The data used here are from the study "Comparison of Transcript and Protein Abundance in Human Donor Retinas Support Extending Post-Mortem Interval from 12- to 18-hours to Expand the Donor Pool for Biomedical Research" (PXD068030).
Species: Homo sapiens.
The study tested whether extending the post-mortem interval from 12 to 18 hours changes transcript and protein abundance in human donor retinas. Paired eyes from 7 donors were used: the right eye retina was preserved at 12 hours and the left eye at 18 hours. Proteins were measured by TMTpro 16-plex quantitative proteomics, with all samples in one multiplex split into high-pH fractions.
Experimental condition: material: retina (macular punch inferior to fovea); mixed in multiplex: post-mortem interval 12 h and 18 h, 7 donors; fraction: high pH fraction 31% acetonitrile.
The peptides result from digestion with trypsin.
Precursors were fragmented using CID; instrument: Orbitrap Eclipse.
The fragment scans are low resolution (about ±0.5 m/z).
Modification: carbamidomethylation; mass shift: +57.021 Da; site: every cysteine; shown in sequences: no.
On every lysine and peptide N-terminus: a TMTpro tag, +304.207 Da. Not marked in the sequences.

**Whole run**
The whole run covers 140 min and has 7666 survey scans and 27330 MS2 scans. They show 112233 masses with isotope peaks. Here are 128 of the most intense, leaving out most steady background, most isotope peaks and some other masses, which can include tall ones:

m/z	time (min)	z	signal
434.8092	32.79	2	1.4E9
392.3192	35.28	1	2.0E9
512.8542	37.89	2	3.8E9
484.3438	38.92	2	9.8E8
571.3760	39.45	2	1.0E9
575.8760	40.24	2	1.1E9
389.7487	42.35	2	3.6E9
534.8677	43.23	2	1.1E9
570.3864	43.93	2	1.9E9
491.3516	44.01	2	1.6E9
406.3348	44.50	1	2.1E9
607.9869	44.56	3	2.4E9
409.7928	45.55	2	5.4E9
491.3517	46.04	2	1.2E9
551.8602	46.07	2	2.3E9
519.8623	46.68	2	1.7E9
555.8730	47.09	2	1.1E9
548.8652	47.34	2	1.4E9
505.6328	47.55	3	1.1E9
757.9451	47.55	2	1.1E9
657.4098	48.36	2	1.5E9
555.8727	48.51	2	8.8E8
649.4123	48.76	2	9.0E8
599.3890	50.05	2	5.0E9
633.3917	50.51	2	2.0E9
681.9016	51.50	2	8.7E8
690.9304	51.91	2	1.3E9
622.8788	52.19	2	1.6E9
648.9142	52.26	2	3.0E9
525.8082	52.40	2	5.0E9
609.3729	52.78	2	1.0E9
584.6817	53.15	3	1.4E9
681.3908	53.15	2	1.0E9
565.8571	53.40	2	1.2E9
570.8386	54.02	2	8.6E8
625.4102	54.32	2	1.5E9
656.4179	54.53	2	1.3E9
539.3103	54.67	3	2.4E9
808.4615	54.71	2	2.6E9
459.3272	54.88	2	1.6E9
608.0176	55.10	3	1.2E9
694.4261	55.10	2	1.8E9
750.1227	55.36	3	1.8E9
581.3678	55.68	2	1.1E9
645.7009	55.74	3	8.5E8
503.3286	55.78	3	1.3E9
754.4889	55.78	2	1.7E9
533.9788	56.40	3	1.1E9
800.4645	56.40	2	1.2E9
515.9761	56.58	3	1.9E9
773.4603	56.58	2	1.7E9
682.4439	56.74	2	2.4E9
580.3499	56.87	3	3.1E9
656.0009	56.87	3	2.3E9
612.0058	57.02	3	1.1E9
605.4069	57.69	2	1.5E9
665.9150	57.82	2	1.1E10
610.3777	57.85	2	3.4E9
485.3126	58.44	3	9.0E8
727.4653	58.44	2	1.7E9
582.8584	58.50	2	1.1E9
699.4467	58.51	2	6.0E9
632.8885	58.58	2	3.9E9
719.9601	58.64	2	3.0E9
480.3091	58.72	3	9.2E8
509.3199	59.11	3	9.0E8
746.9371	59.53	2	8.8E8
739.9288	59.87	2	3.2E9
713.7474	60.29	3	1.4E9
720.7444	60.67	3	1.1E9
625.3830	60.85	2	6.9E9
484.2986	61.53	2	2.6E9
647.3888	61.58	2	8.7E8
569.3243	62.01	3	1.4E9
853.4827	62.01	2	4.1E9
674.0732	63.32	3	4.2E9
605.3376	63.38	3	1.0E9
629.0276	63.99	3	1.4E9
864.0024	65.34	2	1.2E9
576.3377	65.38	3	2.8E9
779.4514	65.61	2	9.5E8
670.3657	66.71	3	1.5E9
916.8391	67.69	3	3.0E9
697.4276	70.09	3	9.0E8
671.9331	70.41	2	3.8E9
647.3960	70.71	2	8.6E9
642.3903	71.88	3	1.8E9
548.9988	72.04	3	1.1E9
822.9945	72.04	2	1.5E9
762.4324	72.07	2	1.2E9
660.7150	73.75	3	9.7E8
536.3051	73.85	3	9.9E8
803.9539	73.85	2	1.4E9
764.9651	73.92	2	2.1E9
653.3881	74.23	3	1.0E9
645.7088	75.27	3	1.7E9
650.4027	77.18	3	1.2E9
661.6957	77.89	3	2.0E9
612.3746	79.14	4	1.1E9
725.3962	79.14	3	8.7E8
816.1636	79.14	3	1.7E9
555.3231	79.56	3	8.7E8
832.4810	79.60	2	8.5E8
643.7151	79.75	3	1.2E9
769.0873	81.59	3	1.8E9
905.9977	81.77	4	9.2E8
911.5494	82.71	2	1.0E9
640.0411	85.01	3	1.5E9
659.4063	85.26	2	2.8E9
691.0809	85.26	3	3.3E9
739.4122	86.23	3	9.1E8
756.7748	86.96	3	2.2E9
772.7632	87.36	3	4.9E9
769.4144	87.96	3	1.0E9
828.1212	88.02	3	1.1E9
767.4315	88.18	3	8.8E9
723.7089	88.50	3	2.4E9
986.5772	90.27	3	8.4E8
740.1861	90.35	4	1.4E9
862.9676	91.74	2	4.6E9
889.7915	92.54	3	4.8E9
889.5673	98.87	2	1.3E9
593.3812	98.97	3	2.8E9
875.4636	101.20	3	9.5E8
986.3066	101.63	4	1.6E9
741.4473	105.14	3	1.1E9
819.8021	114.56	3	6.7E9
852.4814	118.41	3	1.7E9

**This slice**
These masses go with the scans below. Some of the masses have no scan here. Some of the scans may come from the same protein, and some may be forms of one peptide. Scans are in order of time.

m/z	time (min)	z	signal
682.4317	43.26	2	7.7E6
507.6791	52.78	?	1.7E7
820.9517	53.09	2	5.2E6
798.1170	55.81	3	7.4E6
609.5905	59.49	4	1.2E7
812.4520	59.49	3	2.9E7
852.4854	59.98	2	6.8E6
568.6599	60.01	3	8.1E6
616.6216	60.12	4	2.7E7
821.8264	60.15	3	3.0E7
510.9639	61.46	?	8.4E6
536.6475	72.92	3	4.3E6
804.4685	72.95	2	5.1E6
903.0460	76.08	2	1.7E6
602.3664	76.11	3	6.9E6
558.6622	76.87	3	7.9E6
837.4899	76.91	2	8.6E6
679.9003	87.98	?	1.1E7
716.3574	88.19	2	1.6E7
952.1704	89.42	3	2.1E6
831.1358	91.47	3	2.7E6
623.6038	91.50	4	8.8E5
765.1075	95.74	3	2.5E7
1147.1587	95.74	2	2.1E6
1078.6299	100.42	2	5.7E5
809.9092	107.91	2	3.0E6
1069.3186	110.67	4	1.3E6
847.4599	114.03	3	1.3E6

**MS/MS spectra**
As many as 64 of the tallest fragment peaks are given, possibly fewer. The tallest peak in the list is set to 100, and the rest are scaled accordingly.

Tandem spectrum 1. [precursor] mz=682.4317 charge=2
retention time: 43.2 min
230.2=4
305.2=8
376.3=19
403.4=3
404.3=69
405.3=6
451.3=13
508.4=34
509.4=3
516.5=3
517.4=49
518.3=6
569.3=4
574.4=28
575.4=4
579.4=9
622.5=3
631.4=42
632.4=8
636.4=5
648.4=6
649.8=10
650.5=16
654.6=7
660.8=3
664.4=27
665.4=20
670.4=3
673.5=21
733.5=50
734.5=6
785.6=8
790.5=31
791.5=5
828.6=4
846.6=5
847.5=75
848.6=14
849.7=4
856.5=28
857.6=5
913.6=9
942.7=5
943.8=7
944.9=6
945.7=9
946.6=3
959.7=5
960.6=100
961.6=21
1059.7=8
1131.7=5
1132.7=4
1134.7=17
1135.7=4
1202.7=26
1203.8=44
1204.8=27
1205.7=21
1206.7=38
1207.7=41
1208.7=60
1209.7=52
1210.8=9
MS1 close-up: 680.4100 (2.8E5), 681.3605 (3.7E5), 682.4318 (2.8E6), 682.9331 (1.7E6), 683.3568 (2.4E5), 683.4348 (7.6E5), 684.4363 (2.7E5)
Best candidate: VLGGPGAGK (almost certain)
Protein: UMP-CMP kinase (CMPK1, P30085)
Fragment assignments:
960.6  y8
847.5  y7
404.3  b1
733.5  y5
517.4  b2
631.4  b4
508.4  y2
790.5  y6
574.4  b3
856.5  b7
961.6  y8 13C
673.5  prec-H2O++
376.3  a1
848.6  y7 13C
451.3  y1
579.4  y3
913.6  b8
632.4  b4 13C
785.6  b6
734.5  y5 13C
405.3  b1 13C
518.3  b2 13C
636.4  y4
857.6  b7 13C
791.5  y6 13C
828.6  a7
575.4  b3 13C
509.4  y2 13C

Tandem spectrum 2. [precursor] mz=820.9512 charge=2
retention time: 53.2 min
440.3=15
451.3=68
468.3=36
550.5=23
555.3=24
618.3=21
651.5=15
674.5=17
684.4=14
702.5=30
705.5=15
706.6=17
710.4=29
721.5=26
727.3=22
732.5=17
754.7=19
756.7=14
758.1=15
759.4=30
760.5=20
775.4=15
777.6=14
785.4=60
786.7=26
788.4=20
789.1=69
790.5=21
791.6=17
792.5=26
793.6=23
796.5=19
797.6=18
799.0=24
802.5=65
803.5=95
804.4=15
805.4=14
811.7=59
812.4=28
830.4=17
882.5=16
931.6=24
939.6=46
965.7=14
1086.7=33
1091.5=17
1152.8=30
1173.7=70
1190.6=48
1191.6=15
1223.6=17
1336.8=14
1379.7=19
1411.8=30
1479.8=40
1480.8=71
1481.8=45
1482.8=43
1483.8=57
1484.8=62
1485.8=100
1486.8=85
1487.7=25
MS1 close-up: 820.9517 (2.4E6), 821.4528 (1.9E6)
Best candidate: YSFGATCVK (almost certain)
Protein: Epidermal growth factor receptor (EGFR, P00533)
Fragment assignments:
1173.7  y8
451.3  y1
1190.6  b8
939.6  y6
468.3  b1
1086.7  y7
702.5  b3
759.4  b4
710.4  y3
555.3  b2
931.6  b6
550.5  y2
830.4  b5
1091.5  b7
674.5  a3
882.5  y5
440.3  a1
1191.6  b8 13C
684.4  b3-H2O

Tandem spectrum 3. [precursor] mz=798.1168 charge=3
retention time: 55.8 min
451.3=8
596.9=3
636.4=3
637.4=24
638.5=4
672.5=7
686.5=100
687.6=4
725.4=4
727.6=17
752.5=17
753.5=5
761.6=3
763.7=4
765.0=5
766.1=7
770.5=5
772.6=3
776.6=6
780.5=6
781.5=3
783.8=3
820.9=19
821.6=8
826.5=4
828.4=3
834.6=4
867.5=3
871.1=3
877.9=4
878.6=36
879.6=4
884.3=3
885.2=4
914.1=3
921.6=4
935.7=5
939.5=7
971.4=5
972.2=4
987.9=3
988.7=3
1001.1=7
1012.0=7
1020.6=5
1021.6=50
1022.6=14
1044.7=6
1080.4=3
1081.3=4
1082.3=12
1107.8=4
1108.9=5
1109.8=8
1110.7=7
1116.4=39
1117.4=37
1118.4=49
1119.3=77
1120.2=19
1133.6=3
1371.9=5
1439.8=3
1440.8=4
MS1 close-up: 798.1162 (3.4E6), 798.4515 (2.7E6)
Best candidate: SMTTTIKPGDDWK (almost certain)
Protein: Probable ATP-dependent RNA helicase DDX6 (DDX6, P26196)
Fragment assignments:
686.5  b7++
1021.6  y6
878.6  b11++
637.4  y2
820.9  b10++
752.5  y3
727.6  y7++
1022.6  y6 13C
451.3  y1
1001.1  y12++
939.5  b6
753.5  y3 13C
935.7  y11++
1371.9  b7
826.5  b5
885.2  y10++
638.5  y2 13C
921.6  b6-H2O
725.4  b4
834.6  y9++
867.5  y4

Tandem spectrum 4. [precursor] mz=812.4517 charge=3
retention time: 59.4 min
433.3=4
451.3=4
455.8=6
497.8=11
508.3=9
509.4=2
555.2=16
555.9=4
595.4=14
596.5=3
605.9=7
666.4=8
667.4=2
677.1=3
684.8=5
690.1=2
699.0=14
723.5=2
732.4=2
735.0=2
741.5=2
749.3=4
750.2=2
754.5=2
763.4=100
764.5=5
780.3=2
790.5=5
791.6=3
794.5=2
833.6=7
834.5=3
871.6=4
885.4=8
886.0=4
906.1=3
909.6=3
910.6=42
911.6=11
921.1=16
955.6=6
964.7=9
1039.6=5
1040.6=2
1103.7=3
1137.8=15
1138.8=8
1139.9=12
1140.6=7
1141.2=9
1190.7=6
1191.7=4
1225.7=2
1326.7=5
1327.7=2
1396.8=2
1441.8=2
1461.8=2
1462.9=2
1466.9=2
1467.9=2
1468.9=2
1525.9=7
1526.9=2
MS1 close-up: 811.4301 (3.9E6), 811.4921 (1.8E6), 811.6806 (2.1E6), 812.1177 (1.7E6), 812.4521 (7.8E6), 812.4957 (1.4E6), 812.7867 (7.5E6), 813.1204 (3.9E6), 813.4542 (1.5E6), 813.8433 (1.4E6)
Best candidate: KAADDTWEPFASGK (almost certain)
Protein: Transthyretin (TTR, P02766)
Fragment assignments:
763.4  b8++
910.6  y6
921.1  b11++
555.2  b5++
699.0  b7++
595.4  y3
497.8  b4++
911.6  y6 13C
508.3  y2
964.7  b12++
666.4  y4
885.4  b10++
1525.9  b8
605.9  b6++
955.6  b12-H2O++
455.8  y6++
1039.6  y7
1326.7  y9
790.5  b2-H2O
451.3  y1
433.3  y1-H2O
596.5  y3 13C
1040.6  y7 13C
1225.7  y8
509.4  y2 13C
754.5  b8-H2O++
1441.8  y10
1526.9  b8 13C
1327.7  y9 13C
1396.8  b7
667.4  y4 13C

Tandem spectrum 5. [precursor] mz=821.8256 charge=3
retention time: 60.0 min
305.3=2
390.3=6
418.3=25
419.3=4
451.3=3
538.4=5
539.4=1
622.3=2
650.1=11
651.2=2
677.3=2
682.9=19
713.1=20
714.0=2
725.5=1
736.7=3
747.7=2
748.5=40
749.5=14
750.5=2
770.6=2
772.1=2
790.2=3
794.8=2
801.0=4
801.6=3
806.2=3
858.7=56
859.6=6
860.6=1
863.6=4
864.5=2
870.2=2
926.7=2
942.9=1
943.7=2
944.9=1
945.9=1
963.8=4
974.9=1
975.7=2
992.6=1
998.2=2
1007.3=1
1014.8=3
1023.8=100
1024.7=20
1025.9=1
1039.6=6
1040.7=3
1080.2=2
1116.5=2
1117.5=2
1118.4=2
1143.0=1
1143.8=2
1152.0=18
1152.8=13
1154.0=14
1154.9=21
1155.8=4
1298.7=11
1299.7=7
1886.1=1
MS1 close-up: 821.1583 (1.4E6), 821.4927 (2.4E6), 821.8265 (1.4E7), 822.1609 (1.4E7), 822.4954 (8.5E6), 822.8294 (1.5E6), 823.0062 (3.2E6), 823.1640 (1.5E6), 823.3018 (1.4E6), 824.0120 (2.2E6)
Best candidate: IPPLQADKEDPISK (almost certain)
Protein: Retinoid isomerohydrolase (RPE65, Q16518)
Fragment assignments:
1023.8  y13++
858.7  b10++
748.5  y4
418.3  b1
713.1  y7++
682.9  y13+++
749.5  y4 13C
390.3  a1
1039.6  b7
538.4  y2
963.8  b12++
863.6  y5
419.3  b1 13C
801.0  b9++
1014.8  y13-H2O++
806.2  y9++
736.7  b8++
1040.7  b7 13C
451.3  y1
864.5  y5 13C
539.4  y2 13C
992.6  y6
725.5  b4

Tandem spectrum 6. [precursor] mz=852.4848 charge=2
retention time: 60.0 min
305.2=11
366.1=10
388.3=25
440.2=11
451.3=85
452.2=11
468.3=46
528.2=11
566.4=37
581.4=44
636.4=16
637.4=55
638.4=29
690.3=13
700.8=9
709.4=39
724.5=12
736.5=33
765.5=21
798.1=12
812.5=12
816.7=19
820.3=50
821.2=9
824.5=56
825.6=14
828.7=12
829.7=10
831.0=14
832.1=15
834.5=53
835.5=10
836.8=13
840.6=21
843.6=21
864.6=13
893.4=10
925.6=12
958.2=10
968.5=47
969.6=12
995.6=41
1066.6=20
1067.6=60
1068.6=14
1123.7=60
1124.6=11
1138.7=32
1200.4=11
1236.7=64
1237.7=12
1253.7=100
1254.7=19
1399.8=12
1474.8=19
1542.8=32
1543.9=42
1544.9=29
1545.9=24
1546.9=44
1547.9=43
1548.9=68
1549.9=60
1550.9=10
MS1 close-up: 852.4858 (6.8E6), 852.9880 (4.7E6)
Best candidate: YLGAMQVADK (almost certain)
Protein: Beta-catenin-like protein 1 (CTNNBL1, Q8WYA6)
Fragment assignments:
1253.7  b9
451.3  y1
1236.7  y9
1123.7  y8
1067.6  b7
637.4  y3
968.5  b6
468.3  b1
581.4  b2
995.6  y6
709.4  b4
566.4  y2
736.5  y4
1138.7  b8
638.4  b3
843.6  prec-H2O++
840.6  b5
1066.6  y7
1254.7  b9 13C
1068.6  b7 13C
864.6  y5
1237.7  y9 13C
812.5  a5
969.6  b6 13C
1124.6  y8 13C
440.2  a1
452.2  y1 13C

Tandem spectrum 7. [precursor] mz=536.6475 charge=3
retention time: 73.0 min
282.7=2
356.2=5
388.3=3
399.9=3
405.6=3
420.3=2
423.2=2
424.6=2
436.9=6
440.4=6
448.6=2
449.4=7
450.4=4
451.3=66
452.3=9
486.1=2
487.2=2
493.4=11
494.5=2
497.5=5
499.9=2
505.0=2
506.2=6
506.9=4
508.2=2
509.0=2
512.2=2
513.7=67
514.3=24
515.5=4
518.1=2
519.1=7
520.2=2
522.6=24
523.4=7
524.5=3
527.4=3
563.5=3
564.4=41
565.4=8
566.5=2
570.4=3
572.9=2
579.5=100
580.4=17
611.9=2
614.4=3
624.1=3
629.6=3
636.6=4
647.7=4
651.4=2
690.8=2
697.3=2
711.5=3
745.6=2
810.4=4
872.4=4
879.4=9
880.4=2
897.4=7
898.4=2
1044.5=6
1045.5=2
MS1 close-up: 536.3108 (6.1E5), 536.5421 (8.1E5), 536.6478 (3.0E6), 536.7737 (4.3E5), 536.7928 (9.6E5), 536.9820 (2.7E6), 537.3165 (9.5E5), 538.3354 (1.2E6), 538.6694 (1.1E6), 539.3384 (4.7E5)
Best candidate: NYDLSFLK (almost certain)
Protein: Epidermal growth factor receptor (EGFR, P00533)
Fragment assignments:
579.5  b7++
513.7  y6++ or b6-H2O++
451.3  y1
564.4  y2
522.6  b6++
452.3  y1 13C
879.4  b5-H2O
565.4  y2 13C
897.4  b5
449.4  b5++
1044.5  b6
810.4  b4
399.9  y4++
711.5  y3
1045.5  b6 13C
697.3  b3
898.4  b5 13C

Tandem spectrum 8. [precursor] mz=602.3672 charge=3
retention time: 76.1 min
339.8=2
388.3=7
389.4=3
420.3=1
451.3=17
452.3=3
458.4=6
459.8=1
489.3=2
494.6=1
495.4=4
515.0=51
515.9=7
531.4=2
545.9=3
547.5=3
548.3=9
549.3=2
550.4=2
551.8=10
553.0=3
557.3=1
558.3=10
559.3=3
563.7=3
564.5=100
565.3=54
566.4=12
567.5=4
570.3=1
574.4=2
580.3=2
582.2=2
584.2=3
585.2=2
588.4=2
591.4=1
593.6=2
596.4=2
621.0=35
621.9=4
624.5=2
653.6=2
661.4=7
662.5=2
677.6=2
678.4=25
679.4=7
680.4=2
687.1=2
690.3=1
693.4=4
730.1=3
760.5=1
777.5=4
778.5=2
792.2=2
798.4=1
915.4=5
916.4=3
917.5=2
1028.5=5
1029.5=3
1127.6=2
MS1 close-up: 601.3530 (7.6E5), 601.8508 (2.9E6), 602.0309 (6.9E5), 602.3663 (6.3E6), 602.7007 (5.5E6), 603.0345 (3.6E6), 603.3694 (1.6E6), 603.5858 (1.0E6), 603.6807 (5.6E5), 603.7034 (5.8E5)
Best candidate: PGVPMEIVLNK (highly likely) / M(+15.99)PEVITIHLK (less likely)
Fragment assignments under the best match:
564.5  b8++
565.3  y2
515.0  b7++
621.0  b9++
678.4  y3
451.3  y1
566.4  y2 13C
558.3  b3
548.3  y2-NH3
679.4  y3 13C
661.4  y3-NH3
458.4  b6++
915.4  b6
1028.5  b7
777.5  y4
1029.5  b7 13C
452.3  y1 13C
559.3  b3 13C
916.4  b6 13C
549.3  y2-NH3 13C
662.5  y3-NH3 13C
339.8  y3++
624.5  y8++
778.5  y4 13C

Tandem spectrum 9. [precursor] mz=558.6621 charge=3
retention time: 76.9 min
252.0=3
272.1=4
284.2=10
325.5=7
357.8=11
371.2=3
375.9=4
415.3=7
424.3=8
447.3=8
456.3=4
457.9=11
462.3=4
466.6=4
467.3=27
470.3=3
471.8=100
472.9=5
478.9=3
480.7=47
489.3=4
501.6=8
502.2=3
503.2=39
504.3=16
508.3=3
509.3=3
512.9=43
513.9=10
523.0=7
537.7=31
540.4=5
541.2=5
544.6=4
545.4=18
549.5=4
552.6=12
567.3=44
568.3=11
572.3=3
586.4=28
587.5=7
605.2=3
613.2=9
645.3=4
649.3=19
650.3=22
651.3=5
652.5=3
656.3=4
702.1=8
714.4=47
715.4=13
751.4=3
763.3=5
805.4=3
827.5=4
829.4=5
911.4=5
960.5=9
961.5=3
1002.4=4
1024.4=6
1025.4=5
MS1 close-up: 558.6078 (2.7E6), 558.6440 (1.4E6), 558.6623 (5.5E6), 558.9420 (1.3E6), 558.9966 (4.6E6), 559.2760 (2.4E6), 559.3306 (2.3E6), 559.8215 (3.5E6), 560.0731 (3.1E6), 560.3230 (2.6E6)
Best candidate: ALCPTIFPVVPR (almost certain)
Protein: Long-chain-fatty-acid--CoA ligase 6 (ACSL6, Q9UKU0)
Fragment assignments:
471.8  b6-H2O++
480.7  b6++
714.4  y6
567.3  y5
512.9  y9++
650.3  y11++
649.3  b3
545.4  b7-H2O++
715.4  y6 13C
552.6  prec-H2O+++
357.8  y6++
568.3  y5 13C
284.2  y5++
960.5  b6
702.1  b10++
829.4  b5-H2O
827.5  y7
272.1  y2
489.3  b2
371.2  y3
470.3  y4
961.5  b6 13C

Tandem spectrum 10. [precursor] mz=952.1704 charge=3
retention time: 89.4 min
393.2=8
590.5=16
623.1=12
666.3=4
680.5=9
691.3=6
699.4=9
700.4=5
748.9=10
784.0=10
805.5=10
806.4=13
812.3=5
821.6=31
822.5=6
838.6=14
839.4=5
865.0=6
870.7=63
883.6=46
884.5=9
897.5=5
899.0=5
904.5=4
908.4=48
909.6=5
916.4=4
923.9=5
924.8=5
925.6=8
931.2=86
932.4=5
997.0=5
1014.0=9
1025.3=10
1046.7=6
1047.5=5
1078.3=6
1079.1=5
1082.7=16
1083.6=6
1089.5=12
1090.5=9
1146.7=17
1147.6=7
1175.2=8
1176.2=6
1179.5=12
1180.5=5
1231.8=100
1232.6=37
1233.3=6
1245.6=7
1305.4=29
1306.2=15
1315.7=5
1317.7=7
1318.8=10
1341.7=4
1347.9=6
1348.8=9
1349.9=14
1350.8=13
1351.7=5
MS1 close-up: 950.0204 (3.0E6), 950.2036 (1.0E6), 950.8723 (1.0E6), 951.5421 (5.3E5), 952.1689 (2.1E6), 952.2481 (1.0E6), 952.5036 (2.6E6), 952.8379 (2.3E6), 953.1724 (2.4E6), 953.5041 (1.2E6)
Best candidate: TFIGPGGNMPGYLRPETAQGIFLN (almost certain)
Protein: Glycine--tRNA ligase (GARS1, P41250)
Fragment assignments:
1231.8  b21++
883.6  b14++
1305.4  b22++
1146.7  b19++
590.5  b9++
1082.7  b18++
838.6  y15++
1089.5  y10
1179.5  b9
805.5  b13++
748.9  b12++
1090.5  y10 13C
1175.2  b20++
393.2  y3
1245.6  y11
691.3  y6
1180.5  b9 13C
1315.7  b11-H2O
1341.7  y12-NH3
666.3  b3

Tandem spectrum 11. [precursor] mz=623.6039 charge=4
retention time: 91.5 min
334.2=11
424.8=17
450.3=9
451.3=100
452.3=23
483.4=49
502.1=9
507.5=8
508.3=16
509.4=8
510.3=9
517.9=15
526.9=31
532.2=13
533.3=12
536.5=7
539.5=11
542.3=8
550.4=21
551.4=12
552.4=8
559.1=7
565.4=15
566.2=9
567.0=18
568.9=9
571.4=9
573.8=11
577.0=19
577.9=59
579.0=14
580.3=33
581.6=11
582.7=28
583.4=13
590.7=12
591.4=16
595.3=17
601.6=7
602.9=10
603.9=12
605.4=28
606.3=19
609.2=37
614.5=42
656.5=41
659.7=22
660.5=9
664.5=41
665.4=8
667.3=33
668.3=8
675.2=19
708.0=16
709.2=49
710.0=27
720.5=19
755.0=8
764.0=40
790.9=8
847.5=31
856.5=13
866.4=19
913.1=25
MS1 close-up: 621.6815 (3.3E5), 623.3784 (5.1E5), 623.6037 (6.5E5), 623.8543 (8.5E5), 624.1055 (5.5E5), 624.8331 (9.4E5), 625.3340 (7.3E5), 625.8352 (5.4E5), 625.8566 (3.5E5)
Best candidate: FLATEVSQFSPSLISEK (almost certain)
Protein: Metal transporter CNNM4 (CNNM4, Q6P4Q7)
Fragment assignments:
451.3  y1
656.5  y9++
664.5  b9++
764.0  y11++
580.3  y2
667.3  y3
847.5  b13-H2O++
913.1  b14++
720.5  y10++
866.4  b5
708.0  b10++
565.4  b2
856.5  b13++
668.3  y3 13C

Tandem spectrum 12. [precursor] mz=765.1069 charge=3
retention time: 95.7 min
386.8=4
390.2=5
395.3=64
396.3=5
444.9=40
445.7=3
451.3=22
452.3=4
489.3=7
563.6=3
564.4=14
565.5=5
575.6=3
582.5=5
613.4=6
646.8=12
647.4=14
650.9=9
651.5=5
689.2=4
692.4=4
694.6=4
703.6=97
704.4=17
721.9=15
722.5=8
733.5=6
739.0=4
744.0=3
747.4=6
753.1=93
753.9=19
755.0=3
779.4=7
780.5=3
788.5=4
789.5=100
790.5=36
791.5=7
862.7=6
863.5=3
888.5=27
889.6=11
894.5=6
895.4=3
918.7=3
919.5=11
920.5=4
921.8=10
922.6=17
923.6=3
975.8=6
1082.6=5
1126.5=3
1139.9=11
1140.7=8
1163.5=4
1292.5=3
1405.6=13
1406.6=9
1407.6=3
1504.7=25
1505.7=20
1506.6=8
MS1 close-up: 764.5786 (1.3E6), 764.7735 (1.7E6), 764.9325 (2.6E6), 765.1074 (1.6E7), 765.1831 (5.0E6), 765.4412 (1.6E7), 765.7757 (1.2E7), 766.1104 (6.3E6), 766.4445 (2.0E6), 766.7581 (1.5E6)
Best candidate: ALPFWN(+0.98)EEIVPQIK (highly likely)
Protein: Phosphoglycerate mutase 1 (PGAM1, P18669) (or a close relative)
Fragment assignments:
789.5  y4
703.6  b9++
753.1  b10++
395.3  y4++
444.9  y5++
790.5  y4 13C
888.5  y5
1504.7  b10
451.3  y1
1505.7  b10 13C
564.4  y2
1405.6  b9
646.8  b8++
919.5  b5
889.6  y5 13C
921.8  b13++
1406.6  b9 13C
489.3  b2
733.5  b4
565.5  y2 13C
582.5  b7++
692.4  y3
920.5  b5 13C
452.3  y1 13C
1163.5  b7
1292.5  b8
744.0  b10-H2O++

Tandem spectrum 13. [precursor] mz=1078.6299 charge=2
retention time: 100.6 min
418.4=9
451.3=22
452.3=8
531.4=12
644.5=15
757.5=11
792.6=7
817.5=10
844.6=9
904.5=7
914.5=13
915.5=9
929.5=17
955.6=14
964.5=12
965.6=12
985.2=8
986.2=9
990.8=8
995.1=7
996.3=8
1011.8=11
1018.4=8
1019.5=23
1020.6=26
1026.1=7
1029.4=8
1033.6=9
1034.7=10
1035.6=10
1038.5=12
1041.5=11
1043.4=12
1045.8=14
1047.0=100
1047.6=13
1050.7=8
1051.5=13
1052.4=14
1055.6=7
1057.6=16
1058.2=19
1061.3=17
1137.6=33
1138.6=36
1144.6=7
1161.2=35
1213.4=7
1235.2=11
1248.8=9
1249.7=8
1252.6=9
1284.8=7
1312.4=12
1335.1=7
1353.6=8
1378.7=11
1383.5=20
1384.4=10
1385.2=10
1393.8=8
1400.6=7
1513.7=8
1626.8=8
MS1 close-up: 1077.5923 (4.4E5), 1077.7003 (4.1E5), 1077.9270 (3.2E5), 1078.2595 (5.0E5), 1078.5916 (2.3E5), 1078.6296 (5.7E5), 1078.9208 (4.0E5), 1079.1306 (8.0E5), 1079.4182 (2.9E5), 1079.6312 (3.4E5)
Best candidate: LIILM(+15.99)DPFEEALK (highly likely)
Protein: Long-chain-fatty-acid--CoA ligase 6 (ACSL6, Q9UKU0)
Fragment assignments:
1137.6  y7
1019.5  b6
451.3  y1
644.5  b3
531.4  b2
757.5  b4
1252.6  y8
418.4  b1
452.3  y1 13C
904.5  b5

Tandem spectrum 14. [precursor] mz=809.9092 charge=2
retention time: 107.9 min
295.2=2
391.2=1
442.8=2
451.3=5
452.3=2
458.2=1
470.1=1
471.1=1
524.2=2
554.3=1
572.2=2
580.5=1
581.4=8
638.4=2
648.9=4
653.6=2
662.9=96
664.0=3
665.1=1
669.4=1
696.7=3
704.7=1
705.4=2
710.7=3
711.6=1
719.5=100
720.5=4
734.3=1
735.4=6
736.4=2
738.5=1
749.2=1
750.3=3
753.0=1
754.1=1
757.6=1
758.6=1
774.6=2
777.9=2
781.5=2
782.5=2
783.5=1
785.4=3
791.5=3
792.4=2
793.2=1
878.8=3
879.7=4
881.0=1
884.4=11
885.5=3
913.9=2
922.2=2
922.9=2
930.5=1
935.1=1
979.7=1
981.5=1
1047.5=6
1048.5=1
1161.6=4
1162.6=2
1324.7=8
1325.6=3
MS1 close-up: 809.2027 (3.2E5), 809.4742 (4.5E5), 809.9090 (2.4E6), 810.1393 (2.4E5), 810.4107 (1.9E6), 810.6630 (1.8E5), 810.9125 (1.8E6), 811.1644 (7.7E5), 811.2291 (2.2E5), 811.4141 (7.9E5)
Best candidate: GFEFVYNYLY (highly likely)
Protein: Retinoid isomerohydrolase (RPE65, Q16518)
Fragment assignments:
884.4  b5
1324.7  b8
735.4  y5
1047.5  b6
1161.6  b7
885.5  b5 13C
1325.6  b8 13C
785.4  b4
295.2  y2
572.2  y4
736.4  y5 13C
1162.6  b7 13C
1048.5  b6 13C

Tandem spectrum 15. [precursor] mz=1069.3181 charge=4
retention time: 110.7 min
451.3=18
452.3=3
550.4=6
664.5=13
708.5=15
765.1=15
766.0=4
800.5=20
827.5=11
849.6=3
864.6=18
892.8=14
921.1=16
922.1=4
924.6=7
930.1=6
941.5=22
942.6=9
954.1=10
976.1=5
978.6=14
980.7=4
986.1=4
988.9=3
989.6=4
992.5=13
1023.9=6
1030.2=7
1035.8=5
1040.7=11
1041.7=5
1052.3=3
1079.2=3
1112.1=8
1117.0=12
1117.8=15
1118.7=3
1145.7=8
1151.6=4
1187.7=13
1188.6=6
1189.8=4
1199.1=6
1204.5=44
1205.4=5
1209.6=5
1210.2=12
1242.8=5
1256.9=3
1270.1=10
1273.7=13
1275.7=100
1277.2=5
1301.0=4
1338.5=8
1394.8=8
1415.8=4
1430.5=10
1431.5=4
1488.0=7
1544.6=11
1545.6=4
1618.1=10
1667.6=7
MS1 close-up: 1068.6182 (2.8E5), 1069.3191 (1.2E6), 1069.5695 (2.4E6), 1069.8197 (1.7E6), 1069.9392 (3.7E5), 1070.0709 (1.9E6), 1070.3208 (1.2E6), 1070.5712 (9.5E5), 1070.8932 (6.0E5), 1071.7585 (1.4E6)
Best candidate: KSEM(+15.99)ESVLAQLDNYGQQELADLFVNYNVK (almost certain)
Protein: Glycine--tRNA ligase (GARS1, P41250)
Fragment assignments:
1204.5  b26+++
941.5  y5
800.5  b9++ or y11++
864.6  b10++
451.3  y1
921.1  b11++
765.1  b8++
708.5  b7++ or y9++
978.6  b12++
1273.7  b17++
1187.7  y7
664.5  y3
1117.0  b14++
827.5  y4
1040.7  y6
1544.6  b22++
1430.5  y22++ or b20++
1618.1  b23++
942.6  y5 13C
1394.8  b19++
1145.7  b15++
1488.0  b21++
924.6  y5-NH3
1667.6  b24++
1188.6  y7 13C
550.4  y2
1035.8  b13++
1041.7  y6 13C
1209.6  b16++
452.3  y1 13C

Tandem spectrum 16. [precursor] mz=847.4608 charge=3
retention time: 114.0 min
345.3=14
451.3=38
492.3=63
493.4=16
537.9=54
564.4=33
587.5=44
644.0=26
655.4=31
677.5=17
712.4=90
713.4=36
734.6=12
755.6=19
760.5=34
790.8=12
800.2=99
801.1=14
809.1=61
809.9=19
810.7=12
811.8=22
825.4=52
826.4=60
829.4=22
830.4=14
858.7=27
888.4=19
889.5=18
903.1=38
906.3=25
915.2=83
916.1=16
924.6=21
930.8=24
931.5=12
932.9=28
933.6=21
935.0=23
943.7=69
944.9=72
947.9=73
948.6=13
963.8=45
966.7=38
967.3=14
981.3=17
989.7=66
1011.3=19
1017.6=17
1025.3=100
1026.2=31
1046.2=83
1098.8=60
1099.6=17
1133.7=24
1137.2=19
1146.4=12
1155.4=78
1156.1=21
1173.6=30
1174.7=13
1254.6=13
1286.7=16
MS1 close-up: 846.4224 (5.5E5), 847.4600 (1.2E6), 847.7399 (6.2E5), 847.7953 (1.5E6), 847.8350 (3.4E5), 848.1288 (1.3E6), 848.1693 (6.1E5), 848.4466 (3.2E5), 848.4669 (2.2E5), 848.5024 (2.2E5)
Best candidate: LGDAVEQGVINN(+0.98)TVLGYFIGR (more likely than not) / LGDAVEQGVIN(+0.98)NTVLGYFIGR (less likely)
Protein: Glycine--tRNA ligase (GARS1, P41250)
Fragment assignments under the best match:
1025.3  b17++
712.4  y6
915.2  b15++
1155.4  b19++
943.7  b16++
492.3  y4
809.1  b13++
826.4  y15++
1098.8  b18++
825.4  y7
713.4  y6 13C
760.5  b5
655.4  y5
1173.6  b9
858.7  b14++
644.0  b10++
924.6  y8
1017.6  b7
1286.7  b10
493.4  y4 13C
345.3  y3
1254.6  y11
1174.7  b9 13C
931.5  y17-H2O++

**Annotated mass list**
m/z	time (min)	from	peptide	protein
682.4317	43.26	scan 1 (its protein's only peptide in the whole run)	VLGGPGAGK	CMPK1 (rests on one peptide)
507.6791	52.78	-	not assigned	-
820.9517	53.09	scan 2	YSFGATCVK	EGFR
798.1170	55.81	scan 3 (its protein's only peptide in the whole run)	SMTTTIKPGDDWK	DDX6 (rests on one peptide)
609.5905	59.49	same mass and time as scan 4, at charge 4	KAADDTWEPFASGK	TTR
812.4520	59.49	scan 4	KAADDTWEPFASGK	TTR
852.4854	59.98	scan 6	YLGAMQVADK	CTNNBL1
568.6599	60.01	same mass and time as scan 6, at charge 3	YLGAMQVADK	CTNNBL1
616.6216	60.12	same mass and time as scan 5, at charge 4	IPPLQADKEDPISK	RPE65
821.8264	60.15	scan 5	IPPLQADKEDPISK	RPE65
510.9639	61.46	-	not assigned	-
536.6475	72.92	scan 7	NYDLSFLK	EGFR
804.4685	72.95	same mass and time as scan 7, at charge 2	NYDLSFLK	EGFR
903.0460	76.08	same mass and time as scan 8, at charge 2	PGVPMEIVLNK	-
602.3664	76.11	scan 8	PGVPMEIVLNK	-
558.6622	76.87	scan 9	ALCPTIFPVVPR	ACSL6
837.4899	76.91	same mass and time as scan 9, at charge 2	ALCPTIFPVVPR	ACSL6
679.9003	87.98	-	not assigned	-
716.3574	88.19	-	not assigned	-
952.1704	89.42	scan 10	TFIGPGGNMPGYLRPETAQGIFLN	GARS1
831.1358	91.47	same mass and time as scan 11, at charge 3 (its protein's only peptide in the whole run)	FLATEVSQFSPSLISEK	CNNM4 (rests on one peptide)
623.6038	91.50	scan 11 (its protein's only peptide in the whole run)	FLATEVSQFSPSLISEK	CNNM4 (rests on one peptide)
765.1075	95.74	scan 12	ALPFWN(+0.98)EEIVPQIK	PGAM1 (or a close relative)
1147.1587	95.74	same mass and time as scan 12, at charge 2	ALPFWN(+0.98)EEIVPQIK	PGAM1 (or a close relative)
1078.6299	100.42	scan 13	LIILM(+15.99)DPFEEALK	ACSL6
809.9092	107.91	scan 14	GFEFVYNYLY	RPE65
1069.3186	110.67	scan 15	KSEM(+15.99)ESVLAQLDNYGQQELADLFVNYNVK	GARS1
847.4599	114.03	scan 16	LGDAVEQGVINN(+0.98)TVLGYFIGR (site uncertain)	GARS1

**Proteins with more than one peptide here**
- Scans 2 and 7: 2 peptides of Epidermal growth factor receptor (EGFR, P00533). These scans cover residues 73-80 and 285-293 of its 1210 residues.
- Scans 5 and 14: 2 peptides of Retinoid isomerohydrolase (RPE65, Q16518). These scans cover residues 209-222 and 333-342 of its 533 residues.
- Scans 9 and 13: 2 peptides of Long-chain-fatty-acid--CoA ligase 6 (ACSL6, Q9UKU0). These scans cover residues 223-235 and 357-368 of its 697 residues.
- Scans 10, 15 and 16: 3 peptides of Glycine--tRNA ligase (GARS1, P41250). These scans cover residues 236-264, 284-307 and 392-412 of its 739 residues.